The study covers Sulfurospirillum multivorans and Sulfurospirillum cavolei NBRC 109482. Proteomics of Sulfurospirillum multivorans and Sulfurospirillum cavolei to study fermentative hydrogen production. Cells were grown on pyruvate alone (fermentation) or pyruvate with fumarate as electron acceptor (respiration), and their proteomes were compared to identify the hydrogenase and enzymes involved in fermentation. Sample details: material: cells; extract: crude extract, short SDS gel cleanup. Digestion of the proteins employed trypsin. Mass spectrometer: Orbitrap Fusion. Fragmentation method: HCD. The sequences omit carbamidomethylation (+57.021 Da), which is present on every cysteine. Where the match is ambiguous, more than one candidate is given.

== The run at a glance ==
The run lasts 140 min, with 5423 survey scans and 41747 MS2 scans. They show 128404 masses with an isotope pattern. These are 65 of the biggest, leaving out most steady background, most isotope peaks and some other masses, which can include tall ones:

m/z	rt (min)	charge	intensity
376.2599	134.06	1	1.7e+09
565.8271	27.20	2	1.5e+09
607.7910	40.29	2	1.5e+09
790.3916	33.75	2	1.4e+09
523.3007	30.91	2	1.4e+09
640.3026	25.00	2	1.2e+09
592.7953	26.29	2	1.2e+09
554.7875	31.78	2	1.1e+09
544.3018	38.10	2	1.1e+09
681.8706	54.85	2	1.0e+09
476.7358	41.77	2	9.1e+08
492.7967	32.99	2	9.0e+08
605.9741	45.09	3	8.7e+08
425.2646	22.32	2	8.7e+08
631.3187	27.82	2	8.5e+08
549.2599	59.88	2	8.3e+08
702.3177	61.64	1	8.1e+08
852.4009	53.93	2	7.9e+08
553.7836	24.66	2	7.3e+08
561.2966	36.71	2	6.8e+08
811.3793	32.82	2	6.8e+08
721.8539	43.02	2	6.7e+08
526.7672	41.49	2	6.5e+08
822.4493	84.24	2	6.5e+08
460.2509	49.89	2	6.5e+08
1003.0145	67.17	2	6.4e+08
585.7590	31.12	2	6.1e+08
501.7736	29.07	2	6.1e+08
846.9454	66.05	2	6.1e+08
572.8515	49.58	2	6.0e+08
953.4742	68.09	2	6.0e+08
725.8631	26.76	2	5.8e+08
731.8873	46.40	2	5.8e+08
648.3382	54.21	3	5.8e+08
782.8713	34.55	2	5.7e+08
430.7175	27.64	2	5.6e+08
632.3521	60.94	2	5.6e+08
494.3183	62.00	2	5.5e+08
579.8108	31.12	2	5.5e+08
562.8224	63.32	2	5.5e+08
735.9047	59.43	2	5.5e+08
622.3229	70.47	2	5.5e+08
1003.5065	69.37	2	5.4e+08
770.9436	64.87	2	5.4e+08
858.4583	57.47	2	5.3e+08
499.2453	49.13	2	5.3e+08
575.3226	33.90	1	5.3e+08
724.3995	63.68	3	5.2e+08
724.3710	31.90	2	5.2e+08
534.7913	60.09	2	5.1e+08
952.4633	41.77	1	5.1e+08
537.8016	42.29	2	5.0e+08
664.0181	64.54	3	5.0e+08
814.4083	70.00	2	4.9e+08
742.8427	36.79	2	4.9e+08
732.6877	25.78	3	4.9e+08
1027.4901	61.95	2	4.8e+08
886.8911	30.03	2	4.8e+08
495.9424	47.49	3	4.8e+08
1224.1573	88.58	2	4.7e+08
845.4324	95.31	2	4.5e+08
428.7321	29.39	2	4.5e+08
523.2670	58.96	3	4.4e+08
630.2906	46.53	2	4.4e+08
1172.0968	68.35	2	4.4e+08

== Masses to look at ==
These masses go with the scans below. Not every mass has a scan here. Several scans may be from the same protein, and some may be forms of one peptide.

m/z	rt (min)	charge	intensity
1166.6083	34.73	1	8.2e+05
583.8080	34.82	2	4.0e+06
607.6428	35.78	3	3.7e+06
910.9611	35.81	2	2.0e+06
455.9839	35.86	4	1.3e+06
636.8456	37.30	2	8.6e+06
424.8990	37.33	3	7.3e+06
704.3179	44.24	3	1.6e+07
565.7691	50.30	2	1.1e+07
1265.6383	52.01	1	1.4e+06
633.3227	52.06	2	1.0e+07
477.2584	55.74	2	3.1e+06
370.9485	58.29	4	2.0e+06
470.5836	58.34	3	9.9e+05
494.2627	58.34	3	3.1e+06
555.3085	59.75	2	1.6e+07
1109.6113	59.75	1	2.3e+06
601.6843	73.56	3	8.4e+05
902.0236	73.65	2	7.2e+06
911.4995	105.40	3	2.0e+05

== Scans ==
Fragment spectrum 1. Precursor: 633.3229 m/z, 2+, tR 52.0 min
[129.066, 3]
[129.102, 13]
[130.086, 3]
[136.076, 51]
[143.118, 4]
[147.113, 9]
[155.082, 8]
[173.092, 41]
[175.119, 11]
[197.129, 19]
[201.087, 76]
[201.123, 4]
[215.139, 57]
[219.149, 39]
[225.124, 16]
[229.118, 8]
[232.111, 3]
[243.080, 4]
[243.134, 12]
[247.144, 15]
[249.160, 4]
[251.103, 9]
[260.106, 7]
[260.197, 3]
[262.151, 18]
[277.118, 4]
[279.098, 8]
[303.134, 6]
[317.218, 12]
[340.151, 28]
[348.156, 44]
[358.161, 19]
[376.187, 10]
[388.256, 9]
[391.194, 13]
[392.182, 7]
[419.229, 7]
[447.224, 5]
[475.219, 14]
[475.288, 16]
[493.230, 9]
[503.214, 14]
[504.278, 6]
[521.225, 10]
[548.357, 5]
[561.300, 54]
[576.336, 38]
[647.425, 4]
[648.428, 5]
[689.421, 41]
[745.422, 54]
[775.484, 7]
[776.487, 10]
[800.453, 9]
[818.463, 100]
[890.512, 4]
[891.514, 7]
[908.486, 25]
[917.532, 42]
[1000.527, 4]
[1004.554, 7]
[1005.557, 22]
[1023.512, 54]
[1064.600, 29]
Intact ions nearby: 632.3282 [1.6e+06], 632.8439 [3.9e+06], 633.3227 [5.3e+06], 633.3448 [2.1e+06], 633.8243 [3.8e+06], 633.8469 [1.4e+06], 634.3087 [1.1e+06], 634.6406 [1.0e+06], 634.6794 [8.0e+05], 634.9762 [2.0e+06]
ID: EIDYIAGIESR [99%]
From: Adenine phosphoribosyltransferase (apt, A0AA86AMH7)
Fragment annotation: {"Imm-Y": 136.08, "y1": 175.12, "a2": 215.14, "b2-18": 225.12, "b2": 243.13, "y2": 262.15, "b3-18": 340.15, "b3": 358.16, "y3": 391.19, "int(IDY)": 392.18, "a4": 493.23, "b4-18": 503.21, "y4": 504.28, "b4": 521.23, "y5": 561.30, "y7": 745.42, "y8": 908.49, "y9": 1023.51}
Looks chimeric with: AEFVEITSAGLK/2 at m/z 632.84, with y1 147.11, b2 201.09, y2 260.20, y3 317.22, b3 348.16, y4 388.26, b4 447.22, y5 475.29, y6 576.34, y7 689.42, y8 818.46, y9 917.53, y10 1064.60

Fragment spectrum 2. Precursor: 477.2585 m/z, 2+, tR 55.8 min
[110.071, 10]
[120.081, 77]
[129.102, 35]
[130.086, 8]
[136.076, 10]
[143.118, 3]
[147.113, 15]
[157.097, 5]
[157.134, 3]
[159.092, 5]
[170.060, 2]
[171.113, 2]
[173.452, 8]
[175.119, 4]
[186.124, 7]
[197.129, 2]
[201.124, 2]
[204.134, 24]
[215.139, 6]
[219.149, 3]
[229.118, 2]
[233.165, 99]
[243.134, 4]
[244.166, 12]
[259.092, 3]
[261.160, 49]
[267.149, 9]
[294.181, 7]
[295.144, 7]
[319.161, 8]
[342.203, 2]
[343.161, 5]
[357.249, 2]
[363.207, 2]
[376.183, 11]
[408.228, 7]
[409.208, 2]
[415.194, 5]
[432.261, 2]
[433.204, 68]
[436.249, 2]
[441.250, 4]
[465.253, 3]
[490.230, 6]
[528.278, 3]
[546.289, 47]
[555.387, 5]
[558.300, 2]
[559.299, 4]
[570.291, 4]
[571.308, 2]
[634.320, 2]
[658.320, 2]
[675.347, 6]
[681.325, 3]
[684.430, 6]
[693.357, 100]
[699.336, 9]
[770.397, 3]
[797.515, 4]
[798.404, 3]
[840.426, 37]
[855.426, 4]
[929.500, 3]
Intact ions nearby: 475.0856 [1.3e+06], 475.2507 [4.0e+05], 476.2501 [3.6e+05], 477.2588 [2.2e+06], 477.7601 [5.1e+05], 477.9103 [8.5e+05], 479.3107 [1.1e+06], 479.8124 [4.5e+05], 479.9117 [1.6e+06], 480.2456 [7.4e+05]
ID: IFFLGGDGK [99%]
From: Type III pantothenate kinase (coaX, A0AA86ALK7)
Fragment annotation: {"Imm-F": 120.08, "y1-18": 129.10, "y1-17": 130.09, "int(LG-28)": 143.12, "y1": 147.11, "int(LG)": 171.11, "y2-18": 186.12, "y2": 204.13, "a2": 233.17, "b2": 261.16, "int(FF-28)": 267.15, "int(FF)": 295.14, "y3": 319.16, "int(LGGD)": 343.16, "y4": 376.18, "b3": 408.23, "y5-18": 415.19, "y5": 433.20, "int(FFLG)": 465.25, "y6-18": 528.28, "y6": 546.29, "y7-18": 675.35, "y7": 693.36, "y8": 840.43}

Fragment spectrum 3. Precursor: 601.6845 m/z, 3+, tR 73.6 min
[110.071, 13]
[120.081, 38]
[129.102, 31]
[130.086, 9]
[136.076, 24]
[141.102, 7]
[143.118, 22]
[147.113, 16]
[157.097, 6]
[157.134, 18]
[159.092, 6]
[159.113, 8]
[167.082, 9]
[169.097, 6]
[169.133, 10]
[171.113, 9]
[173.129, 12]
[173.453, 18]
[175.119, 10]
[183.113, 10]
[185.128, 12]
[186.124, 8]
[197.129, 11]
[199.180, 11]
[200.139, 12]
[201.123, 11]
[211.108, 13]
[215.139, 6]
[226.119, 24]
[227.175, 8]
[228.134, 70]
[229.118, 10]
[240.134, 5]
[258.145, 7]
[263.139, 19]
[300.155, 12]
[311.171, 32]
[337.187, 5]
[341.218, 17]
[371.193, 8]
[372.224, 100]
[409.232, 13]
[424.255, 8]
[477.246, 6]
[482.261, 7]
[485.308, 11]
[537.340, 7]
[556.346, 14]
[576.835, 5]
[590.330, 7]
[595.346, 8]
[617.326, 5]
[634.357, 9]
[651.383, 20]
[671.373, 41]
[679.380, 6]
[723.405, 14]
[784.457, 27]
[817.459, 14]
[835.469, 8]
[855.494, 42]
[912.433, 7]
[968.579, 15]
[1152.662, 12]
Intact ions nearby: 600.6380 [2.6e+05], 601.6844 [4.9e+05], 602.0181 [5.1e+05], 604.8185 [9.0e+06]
ID: LNLPVNPSIALDALPQK [99%]
From: Type III pantothenate kinase (coaX, A0AA86ALK7)
Fragment annotation: {"y1-18": 129.10, "y1-17": 130.09, "y1": 147.11, "int(IA-28)": 157.13, "int(PV-28)": 169.13, "int(SI-28)": 173.13, "int(SI-18)": 183.11, "int(IA)": 185.13, "int(PV)": 197.13, "a2": 200.14, "int(SI)": 201.12, "b2-17": 211.11, "int(PQ)": 226.12, "b2": 228.13, "int(LD)": 229.12, "y2-17": 258.15, "int(ALD)": 300.16, "int(PVN)": 311.17, "b3": 341.22, "int(ALDA)": 371.19, "y3": 372.22, "int(NLPV)": 424.26, "y4": 485.31, "b5": 537.34, "y5": 556.35, "y11^2": 576.84, "b6-17": 634.36, "b6": 651.38, "y6": 671.37, "y14-17^2": 723.41, "y7": 784.46, "b8-18": 817.46, "b8": 835.47, "y8": 855.49, "y9": 968.58, "y11": 1152.66}

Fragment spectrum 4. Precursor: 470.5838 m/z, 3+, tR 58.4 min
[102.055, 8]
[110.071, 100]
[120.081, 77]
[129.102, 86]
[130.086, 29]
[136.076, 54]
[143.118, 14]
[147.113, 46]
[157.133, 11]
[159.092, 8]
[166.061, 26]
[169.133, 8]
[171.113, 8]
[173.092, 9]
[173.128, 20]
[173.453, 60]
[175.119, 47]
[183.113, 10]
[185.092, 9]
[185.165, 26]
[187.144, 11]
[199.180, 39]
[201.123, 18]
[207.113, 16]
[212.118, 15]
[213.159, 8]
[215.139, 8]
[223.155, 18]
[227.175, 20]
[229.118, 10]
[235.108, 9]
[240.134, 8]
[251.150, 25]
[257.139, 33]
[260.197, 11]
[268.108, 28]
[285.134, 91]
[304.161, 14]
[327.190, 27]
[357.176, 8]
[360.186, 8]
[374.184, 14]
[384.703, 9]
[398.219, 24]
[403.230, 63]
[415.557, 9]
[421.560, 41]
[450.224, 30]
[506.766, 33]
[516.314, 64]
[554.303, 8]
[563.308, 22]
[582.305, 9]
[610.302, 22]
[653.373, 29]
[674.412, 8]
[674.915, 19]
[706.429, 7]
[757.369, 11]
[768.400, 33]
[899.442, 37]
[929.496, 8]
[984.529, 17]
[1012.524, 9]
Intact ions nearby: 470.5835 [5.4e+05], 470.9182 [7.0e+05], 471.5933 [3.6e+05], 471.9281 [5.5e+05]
ID: FHLLMDHLVER [99%]
From: Adenine phosphoribosyltransferase (apt, A0AA86AMH7)
Fragment annotation: {"Imm-E": 102.06, "Imm-H": 110.07, "Imm-F": 120.08, "y1": 175.12, "int(LV-28)": 185.17, "int(LL-28)": 199.18, "int(VE-28)": 201.12, "int(LV)": 213.16, "int(HL-28)": 223.16, "int(LL)": 227.18, "int(VE)": 229.12, "int(HL)": 251.15, "a2": 257.14, "b2": 285.13, "y2": 304.16, "y5^2": 327.19, "y6^2": 384.70, "b3": 398.22, "y3": 403.23, "y10^3": 421.56, "y7^2": 450.22, "y8^2": 506.77, "y4": 516.31, "y9-18^2": 554.30, "y9^2": 563.31, "y5": 653.37, "b6": 757.37, "y6": 768.40, "y7": 899.44, "y8": 1012.52}

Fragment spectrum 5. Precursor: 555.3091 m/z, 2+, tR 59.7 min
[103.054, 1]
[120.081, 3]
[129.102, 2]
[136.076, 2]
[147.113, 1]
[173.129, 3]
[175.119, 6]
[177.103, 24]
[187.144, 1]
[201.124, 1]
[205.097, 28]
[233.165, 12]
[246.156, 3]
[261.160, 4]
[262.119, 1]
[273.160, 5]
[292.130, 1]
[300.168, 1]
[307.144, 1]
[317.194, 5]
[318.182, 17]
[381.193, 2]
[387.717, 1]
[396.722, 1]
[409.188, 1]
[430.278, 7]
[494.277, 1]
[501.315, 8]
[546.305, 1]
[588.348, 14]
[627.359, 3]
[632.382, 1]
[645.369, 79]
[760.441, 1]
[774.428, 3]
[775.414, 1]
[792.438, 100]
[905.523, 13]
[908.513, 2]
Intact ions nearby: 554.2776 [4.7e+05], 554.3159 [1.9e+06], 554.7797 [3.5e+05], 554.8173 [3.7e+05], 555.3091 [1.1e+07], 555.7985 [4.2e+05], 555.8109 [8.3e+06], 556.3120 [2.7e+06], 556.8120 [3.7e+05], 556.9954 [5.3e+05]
ID: GFIFGSALAAR [99%]
From: Adenine phosphoribosyltransferase (apt, A0AA86AMH7)
Fragment annotation: {"Imm-F": 120.08, "y1": 175.12, "a2": 177.10, "b2": 205.10, "int(FI-28)": 233.17, "y2": 246.16, "int(FI)": 261.16, "int(FGS)": 292.13, "b3-18": 300.17, "y3": 317.19, "b3": 318.18, "y8-18^2": 387.72, "y8^2": 396.72, "y4": 430.28, "y5": 501.32, "parent-18^2": 546.31, "y6": 588.35, "y7-18": 627.36, "y7": 645.37, "y8-18": 774.43, "b8-18": 775.41, "y8": 792.44, "y9": 905.52}

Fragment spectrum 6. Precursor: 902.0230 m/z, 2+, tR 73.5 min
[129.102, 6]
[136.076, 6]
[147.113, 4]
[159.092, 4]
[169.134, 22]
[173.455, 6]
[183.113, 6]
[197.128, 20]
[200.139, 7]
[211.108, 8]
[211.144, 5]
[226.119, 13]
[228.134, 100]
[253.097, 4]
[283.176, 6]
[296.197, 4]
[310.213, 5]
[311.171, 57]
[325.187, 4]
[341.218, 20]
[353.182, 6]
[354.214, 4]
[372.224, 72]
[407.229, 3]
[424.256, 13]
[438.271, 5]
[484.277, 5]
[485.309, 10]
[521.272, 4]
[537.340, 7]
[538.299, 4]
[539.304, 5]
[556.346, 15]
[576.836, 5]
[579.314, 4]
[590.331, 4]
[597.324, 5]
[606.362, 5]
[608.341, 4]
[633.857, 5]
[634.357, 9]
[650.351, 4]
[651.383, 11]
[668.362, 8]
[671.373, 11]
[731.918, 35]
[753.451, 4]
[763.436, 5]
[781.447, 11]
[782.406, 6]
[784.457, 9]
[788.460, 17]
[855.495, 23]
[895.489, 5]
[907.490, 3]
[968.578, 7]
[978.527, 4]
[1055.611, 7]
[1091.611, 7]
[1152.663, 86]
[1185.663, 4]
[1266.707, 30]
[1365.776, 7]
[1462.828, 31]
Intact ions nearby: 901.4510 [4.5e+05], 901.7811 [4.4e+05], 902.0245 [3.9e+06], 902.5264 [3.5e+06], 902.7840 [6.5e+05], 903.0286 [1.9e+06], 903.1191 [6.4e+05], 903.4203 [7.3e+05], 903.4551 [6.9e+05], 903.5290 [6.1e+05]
Same neutral mass as scan 3, at another charge and at about the same time. The peaks in common include that scan's y4, y5, y6, y7, y8, y9, y11 and y11^2.
ID: LNLPVNPSIALDALPQK [99%]
From: Type III pantothenate kinase (coaX, A0AA86ALK7)
Fragment annotation: {"y1-18": 129.10, "y1": 147.11, "int(PV-28)": 169.13, "int(PV)": 197.13, "a2": 200.14, "b2-17": 211.11, "int(LP)": 211.14, "int(PQ)": 226.12, "b2": 228.13, "int(LPV)": 310.21, "int(PVN)": 311.17, "int(NLP)": 325.19, "b3": 341.22, "y3-18": 354.21, "y3": 372.22, "int(NLPV)": 424.26, "b4": 438.27, "y4": 485.31, "b5": 537.34, "y5": 556.35, "y11^2": 576.84, "int(PSIALD)": 597.32, "int(PVNPSI)": 608.34, "y12^2": 633.86, "b6-17": 634.36, "b6": 651.38, "y6": 671.37, "y14^2": 731.92, "y7": 784.46, "y15^2": 788.46, "y8": 855.50, "y9": 968.58, "y10": 1055.61, "y11": 1152.66, "y12": 1266.71, "y13": 1365.78, "y14": 1462.83}

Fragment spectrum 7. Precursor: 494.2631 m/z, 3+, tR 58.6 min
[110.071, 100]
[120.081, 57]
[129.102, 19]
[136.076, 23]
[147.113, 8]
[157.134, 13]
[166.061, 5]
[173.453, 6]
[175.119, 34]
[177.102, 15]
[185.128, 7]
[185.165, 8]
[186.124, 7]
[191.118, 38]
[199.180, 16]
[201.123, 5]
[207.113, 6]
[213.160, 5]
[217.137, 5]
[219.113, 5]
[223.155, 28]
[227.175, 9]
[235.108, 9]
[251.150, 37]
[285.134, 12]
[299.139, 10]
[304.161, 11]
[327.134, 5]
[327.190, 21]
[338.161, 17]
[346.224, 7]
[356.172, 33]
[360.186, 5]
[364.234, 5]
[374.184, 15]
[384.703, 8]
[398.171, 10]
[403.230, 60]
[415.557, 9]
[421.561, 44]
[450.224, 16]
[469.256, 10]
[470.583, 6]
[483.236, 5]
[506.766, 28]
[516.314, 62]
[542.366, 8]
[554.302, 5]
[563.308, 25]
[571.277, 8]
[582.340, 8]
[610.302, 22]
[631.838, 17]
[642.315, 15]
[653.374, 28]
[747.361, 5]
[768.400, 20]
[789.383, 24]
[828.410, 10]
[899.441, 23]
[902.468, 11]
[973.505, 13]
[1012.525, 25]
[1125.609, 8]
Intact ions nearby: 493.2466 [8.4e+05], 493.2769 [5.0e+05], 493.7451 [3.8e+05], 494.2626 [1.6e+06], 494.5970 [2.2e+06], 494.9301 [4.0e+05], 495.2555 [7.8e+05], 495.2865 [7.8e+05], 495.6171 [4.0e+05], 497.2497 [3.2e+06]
Relative to scan 4, this peptide measures about 71.04 Da heavier. The two peak together, so the shorter may have broken off the longer in the ion source. The peaks in common include that scan's y6, y6^2, y7, y7^2, y8, y8^2, y9^2 and y10^3. Moved by the same mass: that scan's b2 to 356.17 (b3 here), b3 to 469.26 (b4 here), b6 to 828.41 (b7 here).
ID: AFHLLMDHLVER [99%]
From: Adenine phosphoribosyltransferase (apt, A0AA86AMH7)
Fragment annotation: {"Imm-H": 110.07, "Imm-F": 120.08, "y1": 175.12, "int(LV-28)": 185.17, "a2": 191.12, "int(LL-28)": 199.18, "int(LV)": 213.16, "b2": 219.11, "int(HL-28)": 223.16, "int(LL)": 227.18, "int(HL)": 251.15, "int(FH)": 285.13, "y2": 304.16, "y5^2": 327.19, "b3-18": 338.16, "b3": 356.17, "int(HLL)": 364.23, "y6^2": 384.70, "y3": 403.23, "y10^3": 421.56, "y7^2": 450.22, "b4": 469.26, "y11^3": 470.58, "b8^2": 483.24, "y8^2": 506.77, "y4": 516.31, "y9-18^2": 554.30, "y9^2": 563.31, "b5": 582.34, "y10^2": 631.84, "y5": 653.37, "y6": 768.40, "b7": 828.41, "y7": 899.44, "y8": 1012.53, "y9": 1125.61}

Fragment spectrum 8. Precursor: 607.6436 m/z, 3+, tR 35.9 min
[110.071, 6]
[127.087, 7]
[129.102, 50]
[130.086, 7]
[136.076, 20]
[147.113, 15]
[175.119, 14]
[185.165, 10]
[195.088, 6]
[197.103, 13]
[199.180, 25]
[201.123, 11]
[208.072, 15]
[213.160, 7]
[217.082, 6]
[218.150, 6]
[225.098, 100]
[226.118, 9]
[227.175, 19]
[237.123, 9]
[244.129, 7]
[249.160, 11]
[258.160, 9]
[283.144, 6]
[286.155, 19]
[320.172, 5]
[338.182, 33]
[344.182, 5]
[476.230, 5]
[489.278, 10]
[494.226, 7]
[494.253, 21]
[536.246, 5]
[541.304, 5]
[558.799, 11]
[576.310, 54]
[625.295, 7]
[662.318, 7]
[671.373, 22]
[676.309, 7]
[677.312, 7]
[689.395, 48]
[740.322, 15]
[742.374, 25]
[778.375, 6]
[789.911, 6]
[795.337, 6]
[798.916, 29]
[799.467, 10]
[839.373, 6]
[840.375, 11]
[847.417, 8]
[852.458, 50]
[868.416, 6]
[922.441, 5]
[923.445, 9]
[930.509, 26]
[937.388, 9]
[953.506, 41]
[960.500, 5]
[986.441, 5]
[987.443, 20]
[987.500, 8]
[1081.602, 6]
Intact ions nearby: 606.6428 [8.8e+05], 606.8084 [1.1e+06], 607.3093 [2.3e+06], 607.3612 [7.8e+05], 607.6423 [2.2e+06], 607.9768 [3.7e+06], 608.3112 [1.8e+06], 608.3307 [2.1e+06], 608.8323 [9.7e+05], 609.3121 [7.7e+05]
ID: SHLSEADKTYLSNSIR [99%]
From: Adenine phosphoribosyltransferase (apt, A0AA86AMH7)
Fragment annotation: {"Imm-H": 110.07, "Imm-Y": 136.08, "y1": 175.12, "a2": 197.10, "int(LS)": 201.12, "int(SE)": 217.08, "b2": 225.10, "int(DK)": 244.13, "b3-18": 320.17, "b3": 338.18, "b9-18^2": 476.23, "y4": 489.28, "b5-18": 536.25, "y9^2": 541.30, "y5": 576.31, "b6": 625.30, "y6": 689.40, "b7": 740.32, "y13^2": 742.37, "y14-18^2": 789.91, "y14^2": 798.92, "y7": 852.46, "b8": 868.42, "y8": 953.51, "y9": 1081.60}

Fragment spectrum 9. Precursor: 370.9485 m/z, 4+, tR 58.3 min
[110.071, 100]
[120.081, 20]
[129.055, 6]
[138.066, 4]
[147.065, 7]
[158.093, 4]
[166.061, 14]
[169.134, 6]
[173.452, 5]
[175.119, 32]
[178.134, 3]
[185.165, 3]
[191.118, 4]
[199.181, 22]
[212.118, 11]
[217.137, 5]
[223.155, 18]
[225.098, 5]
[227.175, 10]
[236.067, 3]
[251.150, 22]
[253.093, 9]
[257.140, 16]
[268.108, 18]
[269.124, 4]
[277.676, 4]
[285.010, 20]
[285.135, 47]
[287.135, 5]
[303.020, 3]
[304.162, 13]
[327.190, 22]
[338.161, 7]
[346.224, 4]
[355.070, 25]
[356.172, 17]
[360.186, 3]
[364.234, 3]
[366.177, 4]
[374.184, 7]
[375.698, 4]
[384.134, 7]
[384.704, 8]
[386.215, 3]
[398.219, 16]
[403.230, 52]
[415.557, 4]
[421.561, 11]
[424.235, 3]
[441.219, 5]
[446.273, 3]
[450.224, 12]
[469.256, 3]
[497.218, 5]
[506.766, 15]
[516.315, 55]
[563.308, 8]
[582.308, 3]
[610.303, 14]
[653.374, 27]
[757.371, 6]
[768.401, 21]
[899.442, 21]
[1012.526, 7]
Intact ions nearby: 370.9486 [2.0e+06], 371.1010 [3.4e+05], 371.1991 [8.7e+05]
Same neutral mass as scan 7, at another charge and at about the same time. Recurring here: scan 7's y6, y6^2, y7, y7^2, y8, y8^2, y9^2 and y10^3.
ID: AFHLLMDHLVER [99%]
From: Adenine phosphoribosyltransferase (apt, A0AA86AMH7)
Fragment annotation: {"Imm-H": 110.07, "Imm-F": 120.08, "y1-17": 158.09, "y1": 175.12, "a2": 191.12, "int(LL-28)": 199.18, "int(HL-28)": 223.16, "int(DH-28)": 225.10, "int(LL)": 227.18, "int(HL)": 251.15, "int(DH)": 253.09, "int(FH-28)": 257.14, "int(FH)": 285.14, "y2-17": 287.14, "y2": 304.16, "y5^2": 327.19, "b3-18": 338.16, "b3": 356.17, "b9^3": 360.19, "int(HLL)": 364.23, "int(DHL)": 366.18, "y6-18^2": 375.70, "int(MDH)": 384.13, "y6^2": 384.70, "int(FHL)": 398.22, "y3": 403.23, "y10^3": 421.56, "y7-18^2": 441.22, "y7^2": 450.22, "b4": 469.26, "int(LMDH)": 497.22, "y8^2": 506.77, "y4": 516.32, "y9^2": 563.31, "y5": 653.37, "y6": 768.40, "y7": 899.44, "y8": 1012.53}

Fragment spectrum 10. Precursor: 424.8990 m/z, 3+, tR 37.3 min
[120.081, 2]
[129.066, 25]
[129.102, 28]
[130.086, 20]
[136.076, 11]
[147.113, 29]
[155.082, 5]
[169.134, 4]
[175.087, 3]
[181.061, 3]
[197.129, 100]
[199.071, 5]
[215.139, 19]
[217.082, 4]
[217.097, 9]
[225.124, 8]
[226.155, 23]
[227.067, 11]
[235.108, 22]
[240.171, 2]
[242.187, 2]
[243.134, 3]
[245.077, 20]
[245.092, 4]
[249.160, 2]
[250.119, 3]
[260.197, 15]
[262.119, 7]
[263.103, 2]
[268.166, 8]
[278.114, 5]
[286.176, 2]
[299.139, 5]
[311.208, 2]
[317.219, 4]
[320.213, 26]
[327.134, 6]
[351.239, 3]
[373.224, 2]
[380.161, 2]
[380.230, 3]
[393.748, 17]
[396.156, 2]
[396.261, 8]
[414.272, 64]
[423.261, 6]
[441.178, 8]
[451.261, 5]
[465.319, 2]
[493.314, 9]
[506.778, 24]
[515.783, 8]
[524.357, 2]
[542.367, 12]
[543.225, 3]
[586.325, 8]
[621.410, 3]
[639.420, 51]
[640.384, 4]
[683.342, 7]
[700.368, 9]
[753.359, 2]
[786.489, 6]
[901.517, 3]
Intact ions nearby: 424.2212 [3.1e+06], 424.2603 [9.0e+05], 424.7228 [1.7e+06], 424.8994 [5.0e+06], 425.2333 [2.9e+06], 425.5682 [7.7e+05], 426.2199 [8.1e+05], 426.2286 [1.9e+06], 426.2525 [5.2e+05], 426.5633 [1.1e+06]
ID: EIEDFPKPGIK [99%]
From: Adenine phosphoribosyltransferase (apt, A0AA86AMH7)
Fragment annotation: {"Imm-F": 120.08, "y1-18": 129.10, "y1-17": 130.09, "y1": 147.11, "int(PG)": 155.08, "a2": 215.14, "int(ED-28)": 217.08, "b2-18": 225.12, "int(PK)": 226.16, "int(ED-18)": 227.07, "int(DF-28)": 235.11, "y2-18": 242.19, "b2": 243.13, "int(ED)": 245.08, "y2": 260.20, "int(DF)": 263.10, "int(PGI)": 268.17, "y3": 317.22, "y6^2": 320.21, "int(FPK)": 373.22, "int(PKPG)": 380.23, "y7^2": 393.75, "y4-18": 396.26, "y4": 414.27, "y8^2": 451.26, "int(PKPGI)": 493.31, "y9-18^2": 506.78, "y9^2": 515.78, "y5": 542.37, "y6": 639.42, "y7": 786.49, "y8": 901.52}

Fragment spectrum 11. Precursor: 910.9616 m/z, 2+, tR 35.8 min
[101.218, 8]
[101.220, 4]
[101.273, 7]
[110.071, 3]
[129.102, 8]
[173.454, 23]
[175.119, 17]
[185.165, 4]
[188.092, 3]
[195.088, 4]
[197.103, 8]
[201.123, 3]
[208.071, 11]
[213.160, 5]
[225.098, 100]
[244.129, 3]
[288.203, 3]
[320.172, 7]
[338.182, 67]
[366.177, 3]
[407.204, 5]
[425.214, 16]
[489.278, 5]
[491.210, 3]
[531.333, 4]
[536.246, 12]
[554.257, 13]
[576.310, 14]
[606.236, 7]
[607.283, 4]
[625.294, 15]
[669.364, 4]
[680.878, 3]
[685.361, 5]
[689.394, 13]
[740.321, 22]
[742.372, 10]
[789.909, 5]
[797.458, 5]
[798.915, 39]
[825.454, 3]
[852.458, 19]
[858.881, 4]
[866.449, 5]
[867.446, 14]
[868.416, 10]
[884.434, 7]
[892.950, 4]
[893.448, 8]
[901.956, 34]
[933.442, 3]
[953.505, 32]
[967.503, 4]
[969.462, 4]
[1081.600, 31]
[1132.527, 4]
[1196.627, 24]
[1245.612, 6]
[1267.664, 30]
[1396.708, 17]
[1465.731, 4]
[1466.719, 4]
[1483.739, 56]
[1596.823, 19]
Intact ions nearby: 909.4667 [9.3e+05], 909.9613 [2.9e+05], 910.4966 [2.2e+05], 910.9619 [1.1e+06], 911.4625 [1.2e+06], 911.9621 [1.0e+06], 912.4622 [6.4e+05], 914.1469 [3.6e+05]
The same neutral mass as scan 8, in a different charge state and at about the same time. Recurring here: that scan's y4, y5, y6, y7, y8, y9, y13^2 and y14^2.
ID: SHLSEADKTYLSNSIR [99%]
From: Adenine phosphoribosyltransferase (apt, A0AA86AMH7)
Fragment annotation: {"Imm-H": 110.07, "y1": 175.12, "a2": 197.10, "int(LS)": 201.12, "b2": 225.10, "int(DK)": 244.13, "y2": 288.20, "b3-18": 320.17, "b3": 338.18, "b4-18": 407.20, "b4": 425.21, "y4": 489.28, "b5-18": 536.25, "b5": 554.26, "y5": 576.31, "b6-18": 607.28, "b6": 625.29, "y6": 689.39, "b7": 740.32, "y13^2": 742.37, "y14-18^2": 789.91, "y14^2": 798.92, "y7": 852.46, "y15^2": 867.45, "b8": 868.42, "parent-18^2": 901.96, "y8": 953.51, "b9": 969.46, "y9": 1081.60, "b10": 1132.53, "y10": 1196.63, "b11": 1245.61, "y11": 1267.66, "y12": 1396.71, "y13-18": 1465.73, "y13-17": 1466.72, "y13": 1483.74, "y14": 1596.82}

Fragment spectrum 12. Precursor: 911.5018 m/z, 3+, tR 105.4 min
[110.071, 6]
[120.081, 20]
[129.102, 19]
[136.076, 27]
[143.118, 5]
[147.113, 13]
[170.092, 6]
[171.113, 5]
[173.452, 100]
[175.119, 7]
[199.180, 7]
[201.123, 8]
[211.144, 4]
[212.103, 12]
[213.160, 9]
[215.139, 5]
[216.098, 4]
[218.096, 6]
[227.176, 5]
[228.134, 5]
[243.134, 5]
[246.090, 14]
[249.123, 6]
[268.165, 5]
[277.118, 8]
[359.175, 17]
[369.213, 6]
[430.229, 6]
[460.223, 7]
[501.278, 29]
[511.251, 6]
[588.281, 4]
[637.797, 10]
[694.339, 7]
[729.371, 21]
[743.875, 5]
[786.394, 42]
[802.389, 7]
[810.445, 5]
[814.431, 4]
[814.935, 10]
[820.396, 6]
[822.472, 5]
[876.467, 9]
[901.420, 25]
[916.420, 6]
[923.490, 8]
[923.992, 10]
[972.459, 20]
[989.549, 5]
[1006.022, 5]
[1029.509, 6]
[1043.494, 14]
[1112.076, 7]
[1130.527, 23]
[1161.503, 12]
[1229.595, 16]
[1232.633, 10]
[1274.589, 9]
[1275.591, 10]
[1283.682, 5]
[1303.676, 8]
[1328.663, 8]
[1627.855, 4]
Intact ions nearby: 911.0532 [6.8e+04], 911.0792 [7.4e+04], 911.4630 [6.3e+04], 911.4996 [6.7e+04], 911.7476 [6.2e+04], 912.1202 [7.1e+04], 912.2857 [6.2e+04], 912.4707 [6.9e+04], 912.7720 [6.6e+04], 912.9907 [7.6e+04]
ID: unknown

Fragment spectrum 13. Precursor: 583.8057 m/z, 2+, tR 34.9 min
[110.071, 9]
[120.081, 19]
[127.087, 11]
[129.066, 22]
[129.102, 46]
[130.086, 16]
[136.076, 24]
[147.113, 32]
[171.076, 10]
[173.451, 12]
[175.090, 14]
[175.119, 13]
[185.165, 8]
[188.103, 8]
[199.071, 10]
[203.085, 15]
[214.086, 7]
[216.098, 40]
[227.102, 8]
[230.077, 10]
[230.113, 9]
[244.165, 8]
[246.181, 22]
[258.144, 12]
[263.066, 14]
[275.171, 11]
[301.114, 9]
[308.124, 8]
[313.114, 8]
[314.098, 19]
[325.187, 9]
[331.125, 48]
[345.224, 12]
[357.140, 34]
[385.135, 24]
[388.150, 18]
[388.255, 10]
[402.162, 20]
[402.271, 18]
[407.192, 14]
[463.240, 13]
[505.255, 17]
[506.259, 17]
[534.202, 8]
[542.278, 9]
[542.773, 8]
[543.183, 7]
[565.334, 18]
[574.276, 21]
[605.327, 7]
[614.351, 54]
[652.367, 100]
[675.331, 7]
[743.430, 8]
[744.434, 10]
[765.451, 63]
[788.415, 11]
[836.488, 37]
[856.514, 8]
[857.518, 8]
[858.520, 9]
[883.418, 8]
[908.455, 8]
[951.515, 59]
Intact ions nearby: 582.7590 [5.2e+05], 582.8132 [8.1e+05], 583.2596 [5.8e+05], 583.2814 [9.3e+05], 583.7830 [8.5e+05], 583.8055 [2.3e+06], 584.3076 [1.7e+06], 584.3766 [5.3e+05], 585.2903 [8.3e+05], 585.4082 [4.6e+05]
ID: TNDAISYGVVK [99%]
From: Type III pantothenate kinase (coaX, A0AA86ALK7)
Fragment annotation: {"y1-18": 129.10, "y1-17": 130.09, "Imm-Y": 136.08, "y1": 147.11, "a2": 188.10, "b2-17": 199.07, "b2": 216.10, "int(ND)": 230.08, "y2": 246.18, "int(NDA)": 301.11, "int(SYG)": 308.12, "b3-18": 313.11, "b3-17": 314.10, "b3": 331.13, "b4-17": 385.14, "b4": 402.16, "y4": 402.27, "int(SYGV)": 407.19, "y5": 565.33, "y6": 652.37, "y7": 765.45, "y8": 836.49, "y9": 951.52}

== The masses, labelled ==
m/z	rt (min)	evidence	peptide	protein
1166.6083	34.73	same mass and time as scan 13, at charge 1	TNDAISYGVVK	coaX
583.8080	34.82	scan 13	TNDAISYGVVK	coaX
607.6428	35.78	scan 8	SHLSEADKTYLSNSIR	apt
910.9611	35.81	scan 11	SHLSEADKTYLSNSIR	apt
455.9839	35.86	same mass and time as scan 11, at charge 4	SHLSEADKTYLSNSIR	apt
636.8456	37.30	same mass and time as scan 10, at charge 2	EIEDFPKPGIK	apt
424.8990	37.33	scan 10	EIEDFPKPGIK	apt
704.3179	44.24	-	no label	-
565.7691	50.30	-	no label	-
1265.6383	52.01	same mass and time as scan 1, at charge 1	EIDYIAGIESR	apt
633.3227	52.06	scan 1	EIDYIAGIESR	apt
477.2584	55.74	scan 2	IFFLGGDGK	coaX
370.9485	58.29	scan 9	AFHLLMDHLVER	apt
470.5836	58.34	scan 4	FHLLMDHLVER	apt
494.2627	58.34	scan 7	AFHLLMDHLVER	apt
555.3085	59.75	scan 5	GFIFGSALAAR	apt
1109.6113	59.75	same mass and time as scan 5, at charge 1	GFIFGSALAAR	apt
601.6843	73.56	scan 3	LNLPVNPSIALDALPQK	coaX
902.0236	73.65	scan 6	LNLPVNPSIALDALPQK	coaX
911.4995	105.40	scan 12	no label	-

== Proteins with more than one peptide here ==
- Scans 1, 4, 5, 7, 8, 9, 10 and 11: 6 peptides of Adenine phosphoribosyltransferase (apt, A0AA86AMH7). These scans cover residues 2-28, 41-52 and 57-78 of its 185 residues.
- Scans 2, 3, 6 and 13: 3 peptides of Type III pantothenate kinase (coaX, A0AA86ALK7). These scans cover residues 127-154 and 169-177 of its 207 residues.